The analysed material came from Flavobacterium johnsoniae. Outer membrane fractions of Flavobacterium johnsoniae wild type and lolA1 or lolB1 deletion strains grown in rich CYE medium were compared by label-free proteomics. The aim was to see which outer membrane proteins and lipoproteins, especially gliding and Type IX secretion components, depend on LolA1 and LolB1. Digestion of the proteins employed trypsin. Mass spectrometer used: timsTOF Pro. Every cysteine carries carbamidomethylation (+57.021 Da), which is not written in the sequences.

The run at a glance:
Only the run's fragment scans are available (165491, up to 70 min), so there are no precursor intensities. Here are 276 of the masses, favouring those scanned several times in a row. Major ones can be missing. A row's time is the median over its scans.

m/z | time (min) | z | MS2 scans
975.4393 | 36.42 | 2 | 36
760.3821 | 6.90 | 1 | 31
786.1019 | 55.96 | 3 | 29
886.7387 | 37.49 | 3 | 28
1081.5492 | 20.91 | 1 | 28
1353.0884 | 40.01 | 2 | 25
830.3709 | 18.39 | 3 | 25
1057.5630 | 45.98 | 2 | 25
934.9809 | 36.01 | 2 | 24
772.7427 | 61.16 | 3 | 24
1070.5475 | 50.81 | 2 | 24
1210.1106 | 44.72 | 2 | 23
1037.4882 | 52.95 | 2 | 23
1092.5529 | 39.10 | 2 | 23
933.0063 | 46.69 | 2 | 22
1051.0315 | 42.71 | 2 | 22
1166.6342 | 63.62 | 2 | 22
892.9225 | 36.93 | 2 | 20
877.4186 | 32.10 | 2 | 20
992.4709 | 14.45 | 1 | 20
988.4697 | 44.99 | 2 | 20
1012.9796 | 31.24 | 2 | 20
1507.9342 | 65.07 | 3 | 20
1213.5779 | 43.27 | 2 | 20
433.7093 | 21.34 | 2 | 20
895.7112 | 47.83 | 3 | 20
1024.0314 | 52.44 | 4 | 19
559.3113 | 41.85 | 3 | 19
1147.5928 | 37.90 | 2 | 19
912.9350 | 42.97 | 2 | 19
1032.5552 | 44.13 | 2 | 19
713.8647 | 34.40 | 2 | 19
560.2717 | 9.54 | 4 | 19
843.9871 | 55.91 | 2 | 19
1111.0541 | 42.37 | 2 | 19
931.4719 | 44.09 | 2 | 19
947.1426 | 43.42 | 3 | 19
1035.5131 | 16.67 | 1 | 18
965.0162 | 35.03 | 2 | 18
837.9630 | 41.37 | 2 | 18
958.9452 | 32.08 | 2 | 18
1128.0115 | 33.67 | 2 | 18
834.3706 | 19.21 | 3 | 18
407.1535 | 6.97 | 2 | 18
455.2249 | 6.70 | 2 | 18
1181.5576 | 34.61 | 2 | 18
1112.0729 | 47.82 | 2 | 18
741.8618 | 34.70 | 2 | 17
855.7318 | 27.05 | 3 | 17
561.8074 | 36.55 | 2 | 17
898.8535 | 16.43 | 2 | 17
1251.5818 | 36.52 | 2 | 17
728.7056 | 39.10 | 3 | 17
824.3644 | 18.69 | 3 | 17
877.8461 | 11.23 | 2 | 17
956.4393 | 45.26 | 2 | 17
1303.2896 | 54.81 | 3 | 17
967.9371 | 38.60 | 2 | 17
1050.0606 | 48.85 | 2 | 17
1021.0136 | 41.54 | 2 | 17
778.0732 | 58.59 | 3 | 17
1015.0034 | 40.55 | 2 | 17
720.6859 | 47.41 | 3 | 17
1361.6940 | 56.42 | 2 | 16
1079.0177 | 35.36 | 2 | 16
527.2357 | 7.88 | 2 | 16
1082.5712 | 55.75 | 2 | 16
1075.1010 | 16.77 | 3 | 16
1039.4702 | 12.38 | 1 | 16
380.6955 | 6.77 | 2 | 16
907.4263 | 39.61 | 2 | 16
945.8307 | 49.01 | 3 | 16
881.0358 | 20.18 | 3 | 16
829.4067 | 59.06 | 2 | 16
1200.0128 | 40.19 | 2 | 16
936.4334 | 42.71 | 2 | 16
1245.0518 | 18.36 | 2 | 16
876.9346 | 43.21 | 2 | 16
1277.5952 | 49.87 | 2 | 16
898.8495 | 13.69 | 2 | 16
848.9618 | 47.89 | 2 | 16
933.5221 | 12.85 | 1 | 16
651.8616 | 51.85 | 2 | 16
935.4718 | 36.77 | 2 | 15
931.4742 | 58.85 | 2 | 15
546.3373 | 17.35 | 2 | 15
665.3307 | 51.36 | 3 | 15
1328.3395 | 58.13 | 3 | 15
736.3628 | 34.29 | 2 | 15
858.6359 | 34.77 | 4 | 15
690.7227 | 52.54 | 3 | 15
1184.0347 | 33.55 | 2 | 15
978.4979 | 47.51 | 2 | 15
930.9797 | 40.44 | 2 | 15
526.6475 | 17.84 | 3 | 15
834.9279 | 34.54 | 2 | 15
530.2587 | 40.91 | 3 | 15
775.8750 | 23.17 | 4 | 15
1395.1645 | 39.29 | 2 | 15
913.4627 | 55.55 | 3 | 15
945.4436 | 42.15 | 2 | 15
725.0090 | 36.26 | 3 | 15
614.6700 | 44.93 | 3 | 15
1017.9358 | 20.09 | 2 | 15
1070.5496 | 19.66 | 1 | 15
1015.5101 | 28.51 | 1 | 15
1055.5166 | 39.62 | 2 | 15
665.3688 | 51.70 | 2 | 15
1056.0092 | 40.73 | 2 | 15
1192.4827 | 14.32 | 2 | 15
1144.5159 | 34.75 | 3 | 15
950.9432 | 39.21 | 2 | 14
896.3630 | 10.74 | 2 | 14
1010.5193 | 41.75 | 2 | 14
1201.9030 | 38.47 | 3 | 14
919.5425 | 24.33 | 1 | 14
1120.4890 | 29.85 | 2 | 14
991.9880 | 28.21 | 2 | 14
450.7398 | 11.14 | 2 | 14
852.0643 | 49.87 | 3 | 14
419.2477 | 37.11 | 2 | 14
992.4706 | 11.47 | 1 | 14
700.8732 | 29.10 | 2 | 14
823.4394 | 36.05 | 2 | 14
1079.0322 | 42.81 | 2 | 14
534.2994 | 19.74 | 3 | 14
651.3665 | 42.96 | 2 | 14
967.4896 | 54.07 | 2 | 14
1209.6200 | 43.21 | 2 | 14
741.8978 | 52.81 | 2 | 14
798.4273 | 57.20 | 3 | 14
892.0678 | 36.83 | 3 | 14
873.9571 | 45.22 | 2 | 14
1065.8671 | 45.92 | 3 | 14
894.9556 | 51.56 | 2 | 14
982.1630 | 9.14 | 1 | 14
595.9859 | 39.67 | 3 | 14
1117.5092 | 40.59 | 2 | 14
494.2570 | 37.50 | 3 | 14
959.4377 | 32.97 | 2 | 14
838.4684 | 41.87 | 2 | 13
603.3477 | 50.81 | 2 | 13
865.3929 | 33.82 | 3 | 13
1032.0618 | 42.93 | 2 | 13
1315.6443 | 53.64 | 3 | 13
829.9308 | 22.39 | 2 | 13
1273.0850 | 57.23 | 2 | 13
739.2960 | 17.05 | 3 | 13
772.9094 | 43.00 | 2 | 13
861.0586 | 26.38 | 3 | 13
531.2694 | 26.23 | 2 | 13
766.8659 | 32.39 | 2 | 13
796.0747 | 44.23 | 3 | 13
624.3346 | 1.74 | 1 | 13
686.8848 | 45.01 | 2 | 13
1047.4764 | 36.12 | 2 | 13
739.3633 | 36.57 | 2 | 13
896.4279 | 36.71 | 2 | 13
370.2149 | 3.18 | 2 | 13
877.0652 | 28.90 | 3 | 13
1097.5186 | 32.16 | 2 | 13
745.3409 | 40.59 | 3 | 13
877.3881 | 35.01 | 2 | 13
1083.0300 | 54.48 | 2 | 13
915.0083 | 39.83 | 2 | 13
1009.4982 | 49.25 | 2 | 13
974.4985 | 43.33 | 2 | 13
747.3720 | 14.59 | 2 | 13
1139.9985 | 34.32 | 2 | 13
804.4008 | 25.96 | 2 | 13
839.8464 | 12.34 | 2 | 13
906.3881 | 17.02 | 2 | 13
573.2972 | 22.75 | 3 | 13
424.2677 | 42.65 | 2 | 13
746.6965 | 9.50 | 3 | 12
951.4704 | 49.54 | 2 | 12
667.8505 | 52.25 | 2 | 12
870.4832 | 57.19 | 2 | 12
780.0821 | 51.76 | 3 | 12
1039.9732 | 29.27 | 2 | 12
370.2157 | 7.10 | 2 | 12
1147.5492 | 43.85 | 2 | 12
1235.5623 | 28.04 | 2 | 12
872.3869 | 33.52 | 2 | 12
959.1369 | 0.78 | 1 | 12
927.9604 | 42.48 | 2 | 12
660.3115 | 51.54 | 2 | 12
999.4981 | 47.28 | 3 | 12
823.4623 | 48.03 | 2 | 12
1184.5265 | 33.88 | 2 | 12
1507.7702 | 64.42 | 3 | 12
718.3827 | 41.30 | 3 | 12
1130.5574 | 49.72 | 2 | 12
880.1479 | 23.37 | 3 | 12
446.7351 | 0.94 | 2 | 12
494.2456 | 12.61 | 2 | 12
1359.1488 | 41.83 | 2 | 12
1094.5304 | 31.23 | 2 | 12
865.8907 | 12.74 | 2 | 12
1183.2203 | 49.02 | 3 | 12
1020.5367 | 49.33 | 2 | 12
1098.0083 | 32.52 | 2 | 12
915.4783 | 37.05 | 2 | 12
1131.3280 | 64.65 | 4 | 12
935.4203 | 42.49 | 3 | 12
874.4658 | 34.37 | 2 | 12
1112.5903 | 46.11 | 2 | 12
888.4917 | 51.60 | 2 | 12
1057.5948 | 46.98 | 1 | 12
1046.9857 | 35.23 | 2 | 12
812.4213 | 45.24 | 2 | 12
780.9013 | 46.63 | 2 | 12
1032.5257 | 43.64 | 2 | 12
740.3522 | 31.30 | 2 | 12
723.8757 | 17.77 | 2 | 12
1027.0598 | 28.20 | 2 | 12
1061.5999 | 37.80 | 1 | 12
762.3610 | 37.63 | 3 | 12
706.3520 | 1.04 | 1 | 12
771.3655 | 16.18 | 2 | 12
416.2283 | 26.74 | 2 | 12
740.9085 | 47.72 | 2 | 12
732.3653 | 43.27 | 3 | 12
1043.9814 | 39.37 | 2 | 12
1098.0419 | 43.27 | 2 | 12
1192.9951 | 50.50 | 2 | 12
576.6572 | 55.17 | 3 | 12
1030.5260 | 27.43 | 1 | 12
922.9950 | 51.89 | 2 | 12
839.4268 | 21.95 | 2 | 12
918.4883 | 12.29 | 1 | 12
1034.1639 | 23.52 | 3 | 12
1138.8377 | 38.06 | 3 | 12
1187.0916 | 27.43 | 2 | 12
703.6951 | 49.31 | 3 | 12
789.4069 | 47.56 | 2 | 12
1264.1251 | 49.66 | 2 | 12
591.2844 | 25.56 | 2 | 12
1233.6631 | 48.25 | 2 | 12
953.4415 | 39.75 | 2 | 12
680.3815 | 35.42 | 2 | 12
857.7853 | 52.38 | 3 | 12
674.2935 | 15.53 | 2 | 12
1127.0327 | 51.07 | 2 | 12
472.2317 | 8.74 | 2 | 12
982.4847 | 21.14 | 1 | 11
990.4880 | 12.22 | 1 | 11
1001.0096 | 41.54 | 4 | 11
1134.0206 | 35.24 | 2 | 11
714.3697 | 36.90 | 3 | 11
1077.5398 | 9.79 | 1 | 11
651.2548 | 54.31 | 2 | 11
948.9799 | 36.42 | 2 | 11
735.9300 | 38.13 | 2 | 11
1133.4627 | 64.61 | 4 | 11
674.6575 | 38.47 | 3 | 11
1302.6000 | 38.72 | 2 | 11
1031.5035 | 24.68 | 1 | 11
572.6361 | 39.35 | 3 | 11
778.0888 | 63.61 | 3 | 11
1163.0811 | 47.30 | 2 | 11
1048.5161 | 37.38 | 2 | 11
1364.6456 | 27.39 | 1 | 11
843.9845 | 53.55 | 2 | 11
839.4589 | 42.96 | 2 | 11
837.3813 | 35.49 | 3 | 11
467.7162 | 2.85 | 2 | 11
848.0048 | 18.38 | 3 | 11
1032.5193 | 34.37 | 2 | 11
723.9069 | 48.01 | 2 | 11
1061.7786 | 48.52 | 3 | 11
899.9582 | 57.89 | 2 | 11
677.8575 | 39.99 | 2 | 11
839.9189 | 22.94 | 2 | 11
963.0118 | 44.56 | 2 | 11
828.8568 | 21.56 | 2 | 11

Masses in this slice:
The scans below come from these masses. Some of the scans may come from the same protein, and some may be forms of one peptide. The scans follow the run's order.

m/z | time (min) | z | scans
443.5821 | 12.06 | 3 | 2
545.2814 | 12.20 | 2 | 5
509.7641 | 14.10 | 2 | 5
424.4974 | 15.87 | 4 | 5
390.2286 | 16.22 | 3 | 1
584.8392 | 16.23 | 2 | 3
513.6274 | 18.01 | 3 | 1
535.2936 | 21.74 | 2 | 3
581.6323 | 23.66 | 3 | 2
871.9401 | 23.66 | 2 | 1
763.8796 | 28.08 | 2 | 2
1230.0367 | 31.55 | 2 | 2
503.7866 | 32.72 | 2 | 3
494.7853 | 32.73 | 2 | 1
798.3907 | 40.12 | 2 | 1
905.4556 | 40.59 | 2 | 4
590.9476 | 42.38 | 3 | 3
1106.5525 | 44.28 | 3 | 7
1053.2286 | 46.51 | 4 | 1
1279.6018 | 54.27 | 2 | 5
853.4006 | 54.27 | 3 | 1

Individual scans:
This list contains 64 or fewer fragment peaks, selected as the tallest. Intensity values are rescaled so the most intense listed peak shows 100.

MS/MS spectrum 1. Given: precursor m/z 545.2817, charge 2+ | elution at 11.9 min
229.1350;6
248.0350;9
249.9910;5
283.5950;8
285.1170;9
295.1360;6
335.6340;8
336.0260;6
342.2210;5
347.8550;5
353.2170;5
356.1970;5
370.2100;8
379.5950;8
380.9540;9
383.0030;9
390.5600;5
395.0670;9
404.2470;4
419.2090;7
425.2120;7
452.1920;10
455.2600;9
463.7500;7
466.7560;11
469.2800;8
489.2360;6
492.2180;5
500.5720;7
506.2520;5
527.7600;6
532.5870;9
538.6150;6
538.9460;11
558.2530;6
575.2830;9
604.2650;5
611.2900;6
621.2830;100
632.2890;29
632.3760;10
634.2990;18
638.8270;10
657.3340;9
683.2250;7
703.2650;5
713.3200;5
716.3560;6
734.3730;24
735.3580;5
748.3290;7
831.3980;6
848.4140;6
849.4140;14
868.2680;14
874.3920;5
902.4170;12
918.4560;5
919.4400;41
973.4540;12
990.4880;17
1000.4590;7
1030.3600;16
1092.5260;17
Peptide candidates: {"VAANLN(+0.98)SGQSK": "80%", "VAANLNSGQ(+0.98)SK": "15%"}
The site of the modification is ambiguous.
Protein: TonB-dependent receptor, plug (Fjoh_0252, A5FND7)
Assigned peaks (top candidate): 356.1970 b4, 370.2100 int AANL, 469.2800 b5, 489.2360 y5-17, 506.2520 y5, 604.2650 y6-17, 621.2830 y6, 716.3560 y7-18, 734.3730 y7, 831.3980 y8-17, 848.4140 y8, 902.4170 y9-17, 919.4400 y9, 973.4540 y10-17, 990.4880 y10

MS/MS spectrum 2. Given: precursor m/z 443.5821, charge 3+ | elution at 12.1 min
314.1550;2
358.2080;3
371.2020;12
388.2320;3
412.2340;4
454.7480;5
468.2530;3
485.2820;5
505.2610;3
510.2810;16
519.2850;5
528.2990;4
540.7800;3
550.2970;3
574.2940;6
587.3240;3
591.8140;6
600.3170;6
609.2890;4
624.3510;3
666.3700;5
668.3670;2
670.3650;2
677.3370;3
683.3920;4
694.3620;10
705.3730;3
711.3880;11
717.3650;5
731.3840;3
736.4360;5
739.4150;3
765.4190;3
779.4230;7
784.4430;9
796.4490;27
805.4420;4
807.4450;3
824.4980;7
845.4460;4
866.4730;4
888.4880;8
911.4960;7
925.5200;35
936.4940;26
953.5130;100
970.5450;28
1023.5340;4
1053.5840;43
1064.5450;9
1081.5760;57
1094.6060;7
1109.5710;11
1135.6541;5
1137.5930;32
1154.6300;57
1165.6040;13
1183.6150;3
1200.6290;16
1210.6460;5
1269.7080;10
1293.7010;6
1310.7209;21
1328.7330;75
Peptide candidates: {"RVDRPSLEQTK": "99%"}
Protein: TonB-dependent receptor, plug (Fjoh_0252, A5FND7)
Assigned peaks: 358.2080 y3-18, 371.2020 b3, 468.2530 b8-18^2, 505.2610 y4, 510.2810 b4-17, 591.8140 b10^2, 624.3510 b5, 683.3920 a6, 694.3620 b6-17, 705.3730 y6, 711.3880 b6, 807.4450 b7-17, 925.5200 a8, 936.4940 b8-17, 953.5130 b8, 1053.5840 a9, 1064.5450 b9-17, 1081.5760 b9, 1165.6040 b10-17, 1328.7330 prec

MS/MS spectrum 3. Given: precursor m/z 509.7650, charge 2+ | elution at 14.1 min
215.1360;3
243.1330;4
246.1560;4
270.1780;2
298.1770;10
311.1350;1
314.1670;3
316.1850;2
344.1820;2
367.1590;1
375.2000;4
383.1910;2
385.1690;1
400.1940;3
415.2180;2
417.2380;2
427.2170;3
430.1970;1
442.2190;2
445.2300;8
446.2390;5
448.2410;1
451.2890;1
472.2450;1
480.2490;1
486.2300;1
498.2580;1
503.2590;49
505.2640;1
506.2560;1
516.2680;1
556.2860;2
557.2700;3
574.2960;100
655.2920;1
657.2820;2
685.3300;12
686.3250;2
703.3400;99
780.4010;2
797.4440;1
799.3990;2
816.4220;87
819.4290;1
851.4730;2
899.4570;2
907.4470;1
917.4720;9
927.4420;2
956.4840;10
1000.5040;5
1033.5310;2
Peptide candidates: {"TTLEAGAEAR": "99%"}
Protein: TonB-dependent receptor, plug (Fjoh_0252, A5FND7)
Assigned peaks: 243.1330 int LE, 246.1560 y2, 298.1770 b3-18, 316.1850 b3, 344.1820 int TLE, 375.2000 y3, 415.2180 int TLEA, 417.2380 a4, 427.2170 b4-18, 445.2300 b4, 446.2390 y4, 486.2300 y5-17, 498.2580 b5-18, 503.2590 y5, 516.2680 b5, 556.2860 y6-18, 557.2700 y6-17, 574.2960 y6, 685.3300 y7-18, 703.3400 y7, 799.3990 y8-17, 816.4220 y8, 899.4570 y9-18, 917.4720 y9

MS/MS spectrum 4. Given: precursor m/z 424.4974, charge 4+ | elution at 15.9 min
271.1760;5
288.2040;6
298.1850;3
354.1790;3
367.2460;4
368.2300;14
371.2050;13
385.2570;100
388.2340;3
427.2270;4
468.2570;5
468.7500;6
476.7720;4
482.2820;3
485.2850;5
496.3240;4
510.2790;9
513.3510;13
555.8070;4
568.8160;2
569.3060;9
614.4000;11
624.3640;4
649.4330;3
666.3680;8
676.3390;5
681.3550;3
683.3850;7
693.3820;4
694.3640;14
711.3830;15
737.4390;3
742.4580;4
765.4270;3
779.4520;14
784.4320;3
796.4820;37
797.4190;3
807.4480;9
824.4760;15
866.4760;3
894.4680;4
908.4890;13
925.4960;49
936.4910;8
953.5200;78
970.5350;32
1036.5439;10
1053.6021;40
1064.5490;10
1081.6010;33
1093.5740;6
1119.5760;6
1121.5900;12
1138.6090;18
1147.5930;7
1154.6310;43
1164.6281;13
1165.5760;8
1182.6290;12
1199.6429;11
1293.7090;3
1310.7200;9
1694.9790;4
Compared with scan 2, this peptide measures about 366.24 Da heavier. The peaks in common include that scan's b3, b5 and b8.
Peptide candidates: {"RVDRPSLEQTKPIR": "99%"}
Protein: TonB-dependent receptor, plug (Fjoh_0252, A5FND7)
Assigned peaks: 271.1760 y2-17, 288.2040 y2, 354.1790 b3-17, 367.2460 y3-18, 368.2300 y3-17, 371.2050 b3, 385.2570 y3, 468.2570 b8-18^2, 468.7500 b8-17^2, 496.3240 y4-17, 510.2790 b4-17, 513.3510 y4, 614.4000 y5, 624.3640 b5, 693.3820 b6-18, 694.3640 b6-17, 742.4580 y6, 796.4820 a7, 807.4480 b7-17, 824.4760 b7, 936.4910 b8-17, 953.5200 b8, 1053.6021 y9-18, 1064.5490 b9-17, 1154.6310 a10, 1182.6290 b10, 1310.7200 b11, 1694.9790 prec

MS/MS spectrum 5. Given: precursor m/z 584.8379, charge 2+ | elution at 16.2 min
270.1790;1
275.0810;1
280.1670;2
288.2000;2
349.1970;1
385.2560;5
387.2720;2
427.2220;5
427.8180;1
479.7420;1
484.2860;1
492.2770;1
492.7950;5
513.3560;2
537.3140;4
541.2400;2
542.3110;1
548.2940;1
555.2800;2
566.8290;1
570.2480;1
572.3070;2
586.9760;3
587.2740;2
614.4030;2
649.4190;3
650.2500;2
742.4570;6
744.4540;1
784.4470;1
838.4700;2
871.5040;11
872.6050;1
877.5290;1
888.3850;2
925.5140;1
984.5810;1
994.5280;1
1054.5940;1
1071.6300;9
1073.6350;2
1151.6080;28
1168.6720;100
Against scan 4, the neutral mass is about 526.30 Da lighter. Shared peaks include that scan's y2, y3, y4, y5 and y6. Shifted by that mass: that scan's b8 to 427.2220 (b4 here).
Peptide candidates: {"PSLEQTKPIR": "99%"}
Protein: TonB-dependent receptor, plug (Fjoh_0252, A5FND7)
Assigned peaks: 270.1790 a3, 280.1670 b3-18, 288.2000 y2, 385.2560 y3, 427.2220 b4, 484.2860 y8-17^2, 492.7950 y8^2, 513.3560 y4, 555.2800 b5, 614.4030 y5, 742.4570 y6, 871.5040 y7, 984.5810 y8, 1054.5940 y9-17, 1071.6300 y9, 1168.6720 prec

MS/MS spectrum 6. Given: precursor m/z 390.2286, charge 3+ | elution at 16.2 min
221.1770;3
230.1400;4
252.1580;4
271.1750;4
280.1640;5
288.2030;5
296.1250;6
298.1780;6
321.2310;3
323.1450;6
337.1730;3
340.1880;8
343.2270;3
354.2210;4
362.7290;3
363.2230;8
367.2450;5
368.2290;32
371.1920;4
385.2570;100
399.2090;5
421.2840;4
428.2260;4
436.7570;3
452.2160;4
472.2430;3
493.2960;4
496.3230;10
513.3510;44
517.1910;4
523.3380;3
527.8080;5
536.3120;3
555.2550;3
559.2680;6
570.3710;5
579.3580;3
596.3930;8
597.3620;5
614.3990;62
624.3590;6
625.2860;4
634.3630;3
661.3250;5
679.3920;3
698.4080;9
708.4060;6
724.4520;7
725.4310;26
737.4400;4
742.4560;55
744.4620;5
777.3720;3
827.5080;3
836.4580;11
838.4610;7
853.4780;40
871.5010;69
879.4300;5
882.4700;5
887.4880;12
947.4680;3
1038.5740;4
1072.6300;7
The same neutral mass as scan 5, at another charge and at about the same time. Shared peaks include that scan's y2, y3, y4, y5, y6 and y7.
Peptide candidates: {"PSLEQTKPIR": "99%"}
Protein: TonB-dependent receptor, plug (Fjoh_0252, A5FND7)
Assigned peaks: 271.1750 y2-17, 280.1640 b3-18, 288.2030 y2, 298.1780 b3, 362.7290 y6-18^2, 363.2230 y6-17^2, 367.2450 y3-18, 368.2290 y3-17, 371.1920 int LEQ, 385.2570 y3, 472.2430 int LEQT, 496.3230 y4-17, 513.3510 y4, 536.3120 y9^2, 596.3930 y5-18, 614.3990 y5, 724.4520 y6-18, 725.4310 y6-17, 742.4560 y6, 871.5010 y7

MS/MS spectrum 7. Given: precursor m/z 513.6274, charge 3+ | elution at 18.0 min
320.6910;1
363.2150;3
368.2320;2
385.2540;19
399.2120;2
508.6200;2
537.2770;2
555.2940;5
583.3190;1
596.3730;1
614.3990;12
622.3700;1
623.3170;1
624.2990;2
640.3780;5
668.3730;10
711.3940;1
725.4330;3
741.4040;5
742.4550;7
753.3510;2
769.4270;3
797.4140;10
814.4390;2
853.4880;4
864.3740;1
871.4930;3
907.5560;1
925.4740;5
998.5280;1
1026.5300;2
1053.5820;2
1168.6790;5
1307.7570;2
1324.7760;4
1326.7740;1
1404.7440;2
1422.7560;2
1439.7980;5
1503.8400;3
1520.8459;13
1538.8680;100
Against scan 4, this peptide measures about 156.10 Da lighter. The peaks in common include scan 4's y3, y5 and y6. Shifted by that mass: scan 4's b7 to 668.3730 (b6 here), b8 to 797.4140 (b7 here), b10 to 1026.5300 (b9 here).
Peptide candidates: {"VDRPSLEQTKPIR": "99%"}
Protein: TonB-dependent receptor, plug (Fjoh_0252, A5FND7)
Assigned peaks: 363.2150 y6-17^2, 368.2320 y3-17, 385.2540 y3, 399.2120 b7^2, 537.2770 b5-18, 555.2940 b5, 614.3990 y5, 640.3780 a6, 668.3730 b6, 711.3940 y12-18^2, 725.4330 y6-17, 742.4550 y6, 797.4140 b7, 853.4880 y7-18, 871.4930 y7, 925.4740 b8, 998.5280 a9, 1026.5300 b9, 1168.6790 y10, 1307.7570 y11-17, 1324.7760 y11, 1422.7560 y12-17, 1439.7980 y12, 1538.8680 prec

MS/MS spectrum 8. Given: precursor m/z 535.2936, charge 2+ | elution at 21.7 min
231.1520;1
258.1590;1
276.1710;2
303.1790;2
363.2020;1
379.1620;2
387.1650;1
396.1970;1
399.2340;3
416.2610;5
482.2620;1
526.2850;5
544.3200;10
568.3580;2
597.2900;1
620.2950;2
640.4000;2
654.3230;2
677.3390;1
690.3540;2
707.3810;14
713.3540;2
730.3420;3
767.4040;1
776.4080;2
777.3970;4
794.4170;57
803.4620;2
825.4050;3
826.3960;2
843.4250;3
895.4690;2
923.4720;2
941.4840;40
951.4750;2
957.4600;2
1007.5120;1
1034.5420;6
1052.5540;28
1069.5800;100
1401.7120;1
Peptide candidates: {"KFSYQLGAR": "99%"}
Protein: TonB-dependent receptor, plug (Fjoh_0252, A5FND7)
Assigned peaks: 258.1590 b2-18, 276.1710 b2, 303.1790 y3, 363.2020 b3, 379.1620 int SYQ, 399.2340 y4-17, 416.2610 y4, 526.2850 prec-18^2, 544.3200 y5, 654.3230 b5, 690.3540 y6-17, 707.3810 y6, 767.4040 b6, 776.4080 y7-18, 777.3970 y7-17, 794.4170 y7, 895.4690 b8, 923.4720 y8-18, 941.4840 y8, 1069.5800 prec

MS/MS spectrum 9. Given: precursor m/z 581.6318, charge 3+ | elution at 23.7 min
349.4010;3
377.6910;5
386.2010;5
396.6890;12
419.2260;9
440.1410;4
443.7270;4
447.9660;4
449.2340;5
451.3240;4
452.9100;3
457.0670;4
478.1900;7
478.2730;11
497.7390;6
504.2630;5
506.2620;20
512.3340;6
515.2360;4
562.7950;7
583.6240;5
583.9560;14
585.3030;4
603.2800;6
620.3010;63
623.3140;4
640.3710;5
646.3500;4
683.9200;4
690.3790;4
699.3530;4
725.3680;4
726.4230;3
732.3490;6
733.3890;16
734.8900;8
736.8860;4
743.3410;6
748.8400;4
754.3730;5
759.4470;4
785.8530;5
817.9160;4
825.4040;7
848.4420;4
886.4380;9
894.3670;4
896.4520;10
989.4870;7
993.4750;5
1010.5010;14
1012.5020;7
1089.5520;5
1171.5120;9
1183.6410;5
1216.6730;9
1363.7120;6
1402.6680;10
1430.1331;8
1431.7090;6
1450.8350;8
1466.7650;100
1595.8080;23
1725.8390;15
Peptide candidates: {"FESYKVAANLNSGQSK": "99%"}
Protein: TonB-dependent receptor, plug (Fjoh_0252, A5FND7)
Assigned peaks: 377.6910 b6^2, 419.2260 y4, 506.2620 y5, 603.2800 y6-17, 620.3010 y6, 690.3790 y13^2, 725.3680 y14-17^2, 733.3890 y7, 754.3730 b6, 825.4040 b7, 896.4520 b8, 989.4870 y10, 993.4750 b9-17, 1010.5010 b9, 1216.6730 y12, 1466.7650 y14, 1595.8080 y15

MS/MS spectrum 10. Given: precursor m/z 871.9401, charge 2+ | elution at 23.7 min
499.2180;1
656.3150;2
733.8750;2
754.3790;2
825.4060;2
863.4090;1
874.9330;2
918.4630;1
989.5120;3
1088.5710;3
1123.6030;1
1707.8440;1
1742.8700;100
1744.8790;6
Peptide candidates: {"FESYKVAANLNSGQSK": "90%"}
Protein: TonB-dependent receptor, plug (Fjoh_0252, A5FND7)
Assigned peaks: 733.8750 y14^2, 754.3790 b6, 825.4060 b7, 863.4090 prec-17^2, 918.4630 y9, 989.5120 y10, 1088.5710 y11, 1742.8700 prec

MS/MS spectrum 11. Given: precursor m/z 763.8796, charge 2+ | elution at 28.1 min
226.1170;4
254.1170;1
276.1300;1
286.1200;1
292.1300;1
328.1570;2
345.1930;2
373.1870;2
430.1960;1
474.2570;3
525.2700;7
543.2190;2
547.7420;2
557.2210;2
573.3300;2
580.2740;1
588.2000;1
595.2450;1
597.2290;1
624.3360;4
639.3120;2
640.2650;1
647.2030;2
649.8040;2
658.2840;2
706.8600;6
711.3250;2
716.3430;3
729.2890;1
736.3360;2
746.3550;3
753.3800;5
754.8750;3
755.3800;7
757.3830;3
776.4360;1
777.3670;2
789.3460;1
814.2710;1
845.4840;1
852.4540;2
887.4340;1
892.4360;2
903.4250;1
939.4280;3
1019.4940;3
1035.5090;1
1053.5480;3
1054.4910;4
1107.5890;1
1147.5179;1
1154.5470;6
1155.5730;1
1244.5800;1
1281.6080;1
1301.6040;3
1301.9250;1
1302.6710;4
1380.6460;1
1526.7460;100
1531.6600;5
Peptide candidates: {"PQFTNSVEVNYTK": "95%"}
Protein: TonB-dependent receptor, plug (Fjoh_0252, A5FND7)
Assigned peaks: 226.1170 b2, 345.1930 a3, 373.1870 b3, 525.2700 y4, 624.3360 y5, 658.2840 b6-17, 753.3800 y6, 754.8750 prec-18^2, 852.4540 y7, 903.4250 b8, 1035.5090 y9-18, 1380.6460 b12, 1526.7460 prec

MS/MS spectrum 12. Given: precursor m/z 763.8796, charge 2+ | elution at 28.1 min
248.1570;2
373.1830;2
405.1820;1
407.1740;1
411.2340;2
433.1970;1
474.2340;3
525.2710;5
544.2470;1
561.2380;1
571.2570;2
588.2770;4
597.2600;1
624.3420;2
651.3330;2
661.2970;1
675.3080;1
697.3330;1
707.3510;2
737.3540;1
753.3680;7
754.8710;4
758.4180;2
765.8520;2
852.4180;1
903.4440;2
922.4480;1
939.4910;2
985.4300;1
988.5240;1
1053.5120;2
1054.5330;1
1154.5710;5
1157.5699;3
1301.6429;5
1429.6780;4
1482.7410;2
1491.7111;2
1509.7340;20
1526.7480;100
The same precursor as scan 11 and at about the same time. The peaks in common include that scan's b3, y4, y5 and y6.
Peptide candidates: {"PQFTNSVEVNYTK": "99%"}
Protein: TonB-dependent receptor, plug (Fjoh_0252, A5FND7)
Assigned peaks: 248.1570 y2, 373.1830 b3, 474.2340 b4, 525.2710 y4, 571.2570 b5-17, 588.2770 b5, 624.3420 y5, 651.3330 y11^2, 675.3080 b6, 753.3680 y6, 754.8710 prec-18^2, 922.4480 y8-17, 939.4910 y8, 1053.5120 y9, 1154.5710 y10, 1301.6429 y11, 1429.6780 y12, 1526.7480 prec

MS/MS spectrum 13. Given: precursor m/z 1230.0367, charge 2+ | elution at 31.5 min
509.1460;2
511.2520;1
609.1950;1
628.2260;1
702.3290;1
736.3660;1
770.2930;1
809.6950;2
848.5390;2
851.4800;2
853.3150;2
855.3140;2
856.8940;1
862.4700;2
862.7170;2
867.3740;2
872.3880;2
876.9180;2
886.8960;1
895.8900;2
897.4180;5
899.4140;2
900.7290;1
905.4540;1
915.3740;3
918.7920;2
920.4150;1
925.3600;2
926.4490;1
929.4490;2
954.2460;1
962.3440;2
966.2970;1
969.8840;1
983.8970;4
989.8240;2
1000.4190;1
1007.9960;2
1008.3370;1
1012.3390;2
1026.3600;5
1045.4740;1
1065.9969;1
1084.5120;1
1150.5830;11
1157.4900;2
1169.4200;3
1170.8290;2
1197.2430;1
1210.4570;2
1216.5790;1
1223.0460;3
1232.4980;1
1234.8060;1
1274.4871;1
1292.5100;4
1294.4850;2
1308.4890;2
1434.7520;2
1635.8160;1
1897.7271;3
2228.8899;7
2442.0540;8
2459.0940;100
Peptide candidates: {"TDNDYNTSN(+0.98)PSVPTAEQISNYK": "30%", "TDNDYN(+0.98)TSNPSVPTAEQISNYK": "10%", "TDN(+0.98)DYNTSNPSVPTAEQISNYK": "10%", "none of these": "50%"}
The site of the modification is ambiguous.
Protein: TonB-dependent receptor, plug (Fjoh_0252, A5FND7), if the peptide is right
Assigned peaks (top candidate): 511.2520 y4, 1008.3370 b9-18, 1026.3600 b9, 1150.5830 y10, 1210.4570 b11, 1292.5100 b12-17, 1635.8160 y15, 2459.0940 prec

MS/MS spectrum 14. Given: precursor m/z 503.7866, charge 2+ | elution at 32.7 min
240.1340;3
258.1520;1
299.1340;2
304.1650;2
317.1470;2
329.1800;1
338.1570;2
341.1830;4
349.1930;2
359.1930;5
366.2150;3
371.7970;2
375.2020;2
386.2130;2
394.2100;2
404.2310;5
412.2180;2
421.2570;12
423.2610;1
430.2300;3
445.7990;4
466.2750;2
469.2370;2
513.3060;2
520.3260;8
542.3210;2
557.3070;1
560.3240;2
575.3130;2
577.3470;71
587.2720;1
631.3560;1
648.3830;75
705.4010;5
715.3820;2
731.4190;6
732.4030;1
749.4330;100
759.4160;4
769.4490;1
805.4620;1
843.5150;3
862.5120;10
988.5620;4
Peptide candidates: {"GSITAGVFVR": "99%"}
Protein: TonB-dependent receptor, plug (Fjoh_0252, A5FND7)
Assigned peaks: 240.1340 b3-18, 304.1650 int GVF, 329.1800 int TAGV, 341.1830 b4-18, 359.1930 b4, 366.2150 y7-18^2, 375.2020 int AGVF, 404.2310 y3-17, 412.2180 b5-18, 421.2570 y3, 430.2300 b5, 466.2750 y9-18^2, 469.2370 b6-18, 520.3260 y4, 560.3240 y5-17, 577.3470 y5, 631.3560 y6-17, 648.3830 y6, 715.3820 b8-18, 731.4190 y7-18, 732.4030 y7-17, 749.4330 y7, 862.5120 y8

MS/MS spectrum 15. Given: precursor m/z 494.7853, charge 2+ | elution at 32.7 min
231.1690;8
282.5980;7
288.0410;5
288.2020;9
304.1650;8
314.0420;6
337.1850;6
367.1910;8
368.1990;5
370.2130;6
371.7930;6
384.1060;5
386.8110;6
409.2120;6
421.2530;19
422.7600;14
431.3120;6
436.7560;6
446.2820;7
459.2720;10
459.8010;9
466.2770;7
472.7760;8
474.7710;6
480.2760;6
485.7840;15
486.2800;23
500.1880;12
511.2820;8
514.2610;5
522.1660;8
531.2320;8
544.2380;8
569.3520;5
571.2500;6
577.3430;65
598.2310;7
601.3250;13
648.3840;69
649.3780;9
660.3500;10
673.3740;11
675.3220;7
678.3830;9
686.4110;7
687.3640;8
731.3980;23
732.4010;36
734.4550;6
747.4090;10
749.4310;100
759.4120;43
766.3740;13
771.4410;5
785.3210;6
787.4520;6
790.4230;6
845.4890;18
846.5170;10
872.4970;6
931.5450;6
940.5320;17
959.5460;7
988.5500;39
Against scan 14, the neutral mass is about 18.00 Da lighter. Recurring here: scan 14's y3, y5, y6 and y7.
Peptide candidates: {"GS(-18.01)ITAGVFVR": "85%", "none of these": "15%"}
Protein: TonB-dependent receptor, plug (Fjoh_0252, A5FND7)
Assigned peaks: 304.1650 int GVF, 421.2530 y3, 422.7600 y8-18^2, 466.2770 y9^2, 485.7840 prec-18^2, 577.3430 y5, 648.3840 y6, 732.4010 y7-17, 749.4310 y7, 845.4890 y8-17, 931.5450 y9

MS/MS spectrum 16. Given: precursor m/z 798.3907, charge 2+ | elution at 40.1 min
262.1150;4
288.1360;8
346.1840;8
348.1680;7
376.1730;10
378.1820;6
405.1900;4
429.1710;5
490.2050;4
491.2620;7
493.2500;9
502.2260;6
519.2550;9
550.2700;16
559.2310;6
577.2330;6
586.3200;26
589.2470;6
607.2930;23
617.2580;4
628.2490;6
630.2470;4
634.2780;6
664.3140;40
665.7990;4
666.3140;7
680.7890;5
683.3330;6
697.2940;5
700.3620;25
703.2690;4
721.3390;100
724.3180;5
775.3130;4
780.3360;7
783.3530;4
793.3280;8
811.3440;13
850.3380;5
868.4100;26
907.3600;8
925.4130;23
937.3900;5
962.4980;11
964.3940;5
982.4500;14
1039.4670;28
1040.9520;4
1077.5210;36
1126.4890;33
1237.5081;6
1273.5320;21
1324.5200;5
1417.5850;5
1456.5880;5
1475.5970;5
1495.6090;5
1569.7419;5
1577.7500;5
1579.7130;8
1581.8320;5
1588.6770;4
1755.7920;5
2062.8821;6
Peptide candidates: {"GTFNVDYVNPLNDK": "90%"}
Protein: TonB-dependent receptor, plug (Fjoh_0252, A5FND7)
Assigned peaks: 288.1360 b3-18, 491.2620 a5, 502.2260 b5-17, 519.2550 b5, 586.3200 y5, 617.2580 b6-17, 634.2780 b6, 683.3330 y6-17, 700.3620 y6, 962.4980 y8, 1077.5210 y9

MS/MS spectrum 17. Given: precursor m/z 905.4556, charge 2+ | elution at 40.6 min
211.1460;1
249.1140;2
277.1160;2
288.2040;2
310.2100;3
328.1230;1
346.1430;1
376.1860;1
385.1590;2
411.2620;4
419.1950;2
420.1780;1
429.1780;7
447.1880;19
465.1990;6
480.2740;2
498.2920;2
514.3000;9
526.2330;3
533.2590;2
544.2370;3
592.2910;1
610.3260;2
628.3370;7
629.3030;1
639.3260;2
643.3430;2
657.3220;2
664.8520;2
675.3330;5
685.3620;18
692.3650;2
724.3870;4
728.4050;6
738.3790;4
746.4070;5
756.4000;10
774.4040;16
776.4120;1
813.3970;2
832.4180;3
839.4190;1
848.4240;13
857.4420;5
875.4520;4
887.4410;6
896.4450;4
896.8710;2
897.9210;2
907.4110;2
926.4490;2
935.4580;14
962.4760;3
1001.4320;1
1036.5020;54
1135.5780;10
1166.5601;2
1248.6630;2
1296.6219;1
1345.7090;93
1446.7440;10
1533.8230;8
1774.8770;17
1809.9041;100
Peptide candidates: {"EFSTPLVTSYGNPELR": "99%"}
Protein: TonB-dependent receptor, plug (Fjoh_0252, A5FND7)
Assigned peaks: 211.1460 int PL, 277.1160 b2, 288.2040 y2, 310.2100 int PLV, 346.1430 b3-18, 411.2620 int TPLV, 447.1880 b4-18, 465.1990 b4, 498.2920 int PLVTS, 514.3000 y4, 544.2370 b5-18, 610.3260 y5-18, 628.3370 y5, 657.3220 b6-18, 664.8520 y12-17^2, 675.3330 b6, 685.3620 y6, 746.4070 a7, 756.4000 b7-18, 774.4040 b7, 832.4180 y15-17^2, 848.4240 y7, 857.4420 b8-18, 875.4520 b8, 896.4450 prec-18^2, 935.4580 y8, 962.4760 b9, 1036.5020 y9, 1135.5780 y10, 1248.6630 y11, 1296.6219 b12, 1345.7090 y12, 1446.7440 y13, 1809.9041 prec

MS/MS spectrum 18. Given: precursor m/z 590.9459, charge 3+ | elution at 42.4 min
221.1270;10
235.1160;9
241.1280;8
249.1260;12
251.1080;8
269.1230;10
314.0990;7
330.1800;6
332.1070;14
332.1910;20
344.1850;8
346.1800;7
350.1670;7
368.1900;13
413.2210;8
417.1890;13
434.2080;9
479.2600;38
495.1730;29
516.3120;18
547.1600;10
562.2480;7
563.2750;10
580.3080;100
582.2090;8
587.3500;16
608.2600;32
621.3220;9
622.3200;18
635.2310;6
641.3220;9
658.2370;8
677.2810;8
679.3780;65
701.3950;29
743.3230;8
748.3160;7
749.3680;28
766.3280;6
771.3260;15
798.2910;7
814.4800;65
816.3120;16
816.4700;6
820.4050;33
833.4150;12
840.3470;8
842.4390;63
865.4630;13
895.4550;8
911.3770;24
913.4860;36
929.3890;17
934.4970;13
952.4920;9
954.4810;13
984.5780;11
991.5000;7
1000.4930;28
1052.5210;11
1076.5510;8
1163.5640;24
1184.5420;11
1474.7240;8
Peptide candidates: {"YDTDIYSAYVTFGQK": "99%"}
Protein: TonB-dependent receptor, plug (Fjoh_0252, A5FND7)
Assigned peaks: 314.0990 int DTD-18, 332.1070 int DTD, 332.1910 y3, 479.2600 y4, 495.1730 b4, 563.2750 y5-17, 580.3080 y5, 608.2600 b5, 679.3780 y6, 743.3230 a6, 771.3260 b6, 840.3470 b7-18, 842.4390 y7, 895.4550 y8-18, 911.3770 b8-18, 913.4860 y8, 929.3890 b8, 1000.4930 y9, 1163.5640 y10, 1474.7240 y13-18

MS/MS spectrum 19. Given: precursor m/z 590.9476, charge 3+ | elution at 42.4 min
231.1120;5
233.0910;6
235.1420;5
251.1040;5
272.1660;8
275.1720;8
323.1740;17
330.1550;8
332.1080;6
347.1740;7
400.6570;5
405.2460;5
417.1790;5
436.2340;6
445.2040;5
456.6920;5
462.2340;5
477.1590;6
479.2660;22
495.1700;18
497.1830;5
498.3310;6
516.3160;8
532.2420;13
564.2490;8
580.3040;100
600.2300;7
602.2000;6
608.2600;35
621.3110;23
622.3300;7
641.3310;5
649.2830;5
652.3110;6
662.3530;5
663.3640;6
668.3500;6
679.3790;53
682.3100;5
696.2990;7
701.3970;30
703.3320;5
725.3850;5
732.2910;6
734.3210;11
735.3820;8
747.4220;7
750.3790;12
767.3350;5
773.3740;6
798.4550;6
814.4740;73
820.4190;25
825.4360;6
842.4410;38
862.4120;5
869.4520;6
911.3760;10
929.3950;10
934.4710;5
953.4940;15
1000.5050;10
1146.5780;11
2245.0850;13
The same precursor as scan 18 and at about the same time. Shared peaks include scan 18's b4, b5, b8, y4, y5, y6, y7 and y9.
Peptide candidates: {"YDTDIYSAYVTFGQK": "99%"}
Protein: TonB-dependent receptor, plug (Fjoh_0252, A5FND7)
Assigned peaks: 251.1040 a2, 275.1720 y2, 332.1080 int DTD, 462.2340 y4-17, 477.1590 b4-18, 479.2660 y4, 495.1700 b4, 580.3040 y5, 608.2600 b5, 662.3530 y6-17, 679.3790 y6, 842.4410 y7, 911.3760 b8-18, 929.3950 b8, 1000.5050 y9

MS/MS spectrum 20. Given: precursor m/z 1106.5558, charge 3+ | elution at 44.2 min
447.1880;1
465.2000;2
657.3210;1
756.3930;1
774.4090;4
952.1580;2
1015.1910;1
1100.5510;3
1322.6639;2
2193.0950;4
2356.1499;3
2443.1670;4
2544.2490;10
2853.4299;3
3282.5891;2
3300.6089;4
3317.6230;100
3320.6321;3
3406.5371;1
Against scan 17, this peptide measures about 1507.75 Da heavier. Recurring here: scan 17's b4 and b7. Shifted by that mass: that scan's y6 to 2193.0950 (y19 here), y7 to 2356.1499 (y20 here), y8 to 2443.1670 (y21 here), y9 to 2544.2490 (y22 here), y12 to 2853.4299 (y25 here).
Peptide candidates: {"EFSTPLVTSYGNPELRPQFTNSVEVNYTK": "60%", "none of these": "40%"}
Protein: TonB-dependent receptor, plug (Fjoh_0252, A5FND7), if the peptide is right
Assigned peaks: 447.1880 b4-18, 465.2000 b4, 657.3210 b6-18, 756.3930 b7-18, 774.4090 b7, 1100.5510 prec-18^3, 2193.0950 y19, 2356.1499 y20, 2443.1670 y21, 2544.2490 y22, 2853.4299 y25, 3317.6230 prec

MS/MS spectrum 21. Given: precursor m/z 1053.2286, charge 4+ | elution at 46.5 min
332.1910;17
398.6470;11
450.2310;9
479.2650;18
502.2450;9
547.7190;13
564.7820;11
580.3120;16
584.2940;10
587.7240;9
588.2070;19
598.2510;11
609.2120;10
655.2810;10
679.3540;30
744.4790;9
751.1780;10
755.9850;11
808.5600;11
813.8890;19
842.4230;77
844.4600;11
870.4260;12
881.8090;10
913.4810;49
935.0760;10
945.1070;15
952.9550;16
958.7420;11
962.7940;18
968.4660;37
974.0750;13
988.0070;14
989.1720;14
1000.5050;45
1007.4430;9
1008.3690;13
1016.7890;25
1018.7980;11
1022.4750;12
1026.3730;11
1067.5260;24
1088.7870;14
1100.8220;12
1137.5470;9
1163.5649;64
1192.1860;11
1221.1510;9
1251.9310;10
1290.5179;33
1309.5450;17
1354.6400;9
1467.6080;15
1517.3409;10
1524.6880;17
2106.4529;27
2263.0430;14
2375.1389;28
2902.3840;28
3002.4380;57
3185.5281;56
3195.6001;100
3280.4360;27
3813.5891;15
Relative to scan 19, the neutral mass is about 2439.06 Da heavier. The peaks in common include that scan's y4, y5 and y9.
Peptide candidates: {"TDNDYNTSNPSVPTAEQISNYKYDTDIYSAYVTFGQK": "90%"}
Protein: TonB-dependent receptor, plug (Fjoh_0252, A5FND7)
Assigned peaks: 332.1910 y3, 479.2650 y4, 580.3120 y5, 609.2120 b5, 913.4810 y8, 1000.5050 y9, 1008.3690 b9-17, 1022.4750 y17-18^2, 1163.5649 y10, 1290.5179 b12-18, 1467.6080 b26^2, 2263.0430 y19, 2902.3840 y25, 3185.5281 y28, 3280.4360 b29-17

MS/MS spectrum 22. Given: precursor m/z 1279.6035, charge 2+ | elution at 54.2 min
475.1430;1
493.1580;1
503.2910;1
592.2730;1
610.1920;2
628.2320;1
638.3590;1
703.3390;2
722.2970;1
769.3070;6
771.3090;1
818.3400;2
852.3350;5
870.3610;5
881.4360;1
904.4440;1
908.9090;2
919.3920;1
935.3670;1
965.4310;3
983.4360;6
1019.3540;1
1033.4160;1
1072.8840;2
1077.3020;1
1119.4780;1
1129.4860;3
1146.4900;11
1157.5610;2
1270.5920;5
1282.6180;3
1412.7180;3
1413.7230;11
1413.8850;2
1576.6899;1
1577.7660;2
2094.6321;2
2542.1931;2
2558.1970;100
Peptide candidates: {"FDDDYITLYPSAYLTYNLNEK": "90%"}
Protein: TonB-dependent receptor, plug (Fjoh_0252, A5FND7)
Assigned peaks: 475.1430 b4-18, 493.1580 b4, 503.2910 y4, 769.3070 b6, 852.3350 b7-18, 870.3610 b7, 881.4360 y7, 965.4310 b8-18, 983.4360 b8, 1146.4900 b9, 1157.5610 y9, 1270.5920 prec-18^2, 1412.7180 y12, 2558.1970 prec

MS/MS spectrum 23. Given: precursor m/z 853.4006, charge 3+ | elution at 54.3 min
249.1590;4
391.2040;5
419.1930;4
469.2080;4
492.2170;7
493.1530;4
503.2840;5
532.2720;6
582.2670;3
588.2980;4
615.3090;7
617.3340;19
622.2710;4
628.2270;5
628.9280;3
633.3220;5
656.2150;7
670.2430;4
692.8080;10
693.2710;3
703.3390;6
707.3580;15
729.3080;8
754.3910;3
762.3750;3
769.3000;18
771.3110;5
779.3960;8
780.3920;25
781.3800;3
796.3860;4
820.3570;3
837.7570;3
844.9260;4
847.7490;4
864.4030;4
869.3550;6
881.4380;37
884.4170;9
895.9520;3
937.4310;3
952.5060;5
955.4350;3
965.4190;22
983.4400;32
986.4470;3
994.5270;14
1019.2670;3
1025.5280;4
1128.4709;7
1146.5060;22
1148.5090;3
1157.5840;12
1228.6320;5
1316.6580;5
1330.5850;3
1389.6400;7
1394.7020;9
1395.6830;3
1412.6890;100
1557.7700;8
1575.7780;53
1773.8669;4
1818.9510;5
Same neutral mass as scan 22, at another charge and at about the same time. Shared peaks include scan 22's b4, b6, b8, b9, y4, y7, y9 and y12.
Peptide candidates: {"FDDDYITLYPSAYLTYNLNEK": "99%"}
Protein: TonB-dependent receptor, plug (Fjoh_0252, A5FND7)
Assigned peaks: 419.1930 int YPSA, 493.1530 b4, 503.2840 y4, 617.3340 y5, 628.2270 a5, 633.3220 int PSAYLT, 656.2150 b5, 762.3750 y6-18, 769.3000 b6, 779.3960 y13-18^2, 780.3920 y6, 844.9260 y14^2, 864.4030 y7-17, 881.4380 y7, 965.4190 b8-18, 983.4400 b8, 994.5270 y8, 1128.4709 b9-18, 1146.5060 b9, 1157.5840 y9, 1228.6320 y10, 1330.5850 b11, 1394.7020 y12-18, 1395.6830 y12-17, 1412.6890 y12, 1557.7700 y13-18, 1575.7780 y13

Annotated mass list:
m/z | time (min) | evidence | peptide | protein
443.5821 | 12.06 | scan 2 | RVDRPSLEQTK | TonB-dependent receptor, plug (A5FND7)
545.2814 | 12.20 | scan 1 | VAANLN(+0.98)SGQSK (site uncertain) | TonB-dependent receptor, plug (A5FND7)
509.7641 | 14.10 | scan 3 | TTLEAGAEAR | TonB-dependent receptor, plug (A5FND7)
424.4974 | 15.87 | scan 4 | RVDRPSLEQTKPIR | TonB-dependent receptor, plug (A5FND7)
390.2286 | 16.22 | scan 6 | PSLEQTKPIR | TonB-dependent receptor, plug (A5FND7)
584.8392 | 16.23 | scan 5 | PSLEQTKPIR | TonB-dependent receptor, plug (A5FND7)
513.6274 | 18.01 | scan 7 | VDRPSLEQTKPIR | TonB-dependent receptor, plug (A5FND7)
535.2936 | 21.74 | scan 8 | KFSYQLGAR | TonB-dependent receptor, plug (A5FND7)
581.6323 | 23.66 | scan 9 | FESYKVAANLNSGQSK | TonB-dependent receptor, plug (A5FND7)
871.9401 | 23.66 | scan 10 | FESYKVAANLNSGQSK | TonB-dependent receptor, plug (A5FND7)
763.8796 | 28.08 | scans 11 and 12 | PQFTNSVEVNYTK | TonB-dependent receptor, plug (A5FND7)
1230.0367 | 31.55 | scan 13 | TDNDYNTSN(+0.98)PSVPTAEQISNYK (only a guess) | TonB-dependent receptor, plug (A5FND7), if the peptide is right
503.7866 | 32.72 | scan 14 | GSITAGVFVR | TonB-dependent receptor, plug (A5FND7)
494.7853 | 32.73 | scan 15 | GS(-18.01)ITAGVFVR | TonB-dependent receptor, plug (A5FND7)
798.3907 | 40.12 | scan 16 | GTFNVDYVNPLNDK | TonB-dependent receptor, plug (A5FND7)
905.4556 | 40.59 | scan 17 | EFSTPLVTSYGNPELR | TonB-dependent receptor, plug (A5FND7)
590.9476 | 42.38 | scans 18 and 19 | YDTDIYSAYVTFGQK | TonB-dependent receptor, plug (A5FND7)
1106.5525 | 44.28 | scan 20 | EFSTPLVTSYGNPELRPQFTNSVEVNYTK (uncertain) | TonB-dependent receptor, plug (A5FND7), if the peptide is right
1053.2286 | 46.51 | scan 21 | TDNDYNTSNPSVPTAEQISNYKYDTDIYSAYVTFGQK | TonB-dependent receptor, plug (A5FND7)
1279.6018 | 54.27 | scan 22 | FDDDYITLYPSAYLTYNLNEK | TonB-dependent receptor, plug (A5FND7)
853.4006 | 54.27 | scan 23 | FDDDYITLYPSAYLTYNLNEK | TonB-dependent receptor, plug (A5FND7)

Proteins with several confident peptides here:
- Scans 1, 2, 3, 4, 5, 6, 7, 8, 9, 10, 11, 12, 14, 15, 16, 17, 18, 19, 21, 22 and 23: 15 peptides of TonB-dependent receptor, plug (Fjoh_0252, A5FND7). These scans cover residues 419-442, 446-482, 485-530, 540-582 and 587-596 of its 805 residues. Scans 13 and 20 may belong here too.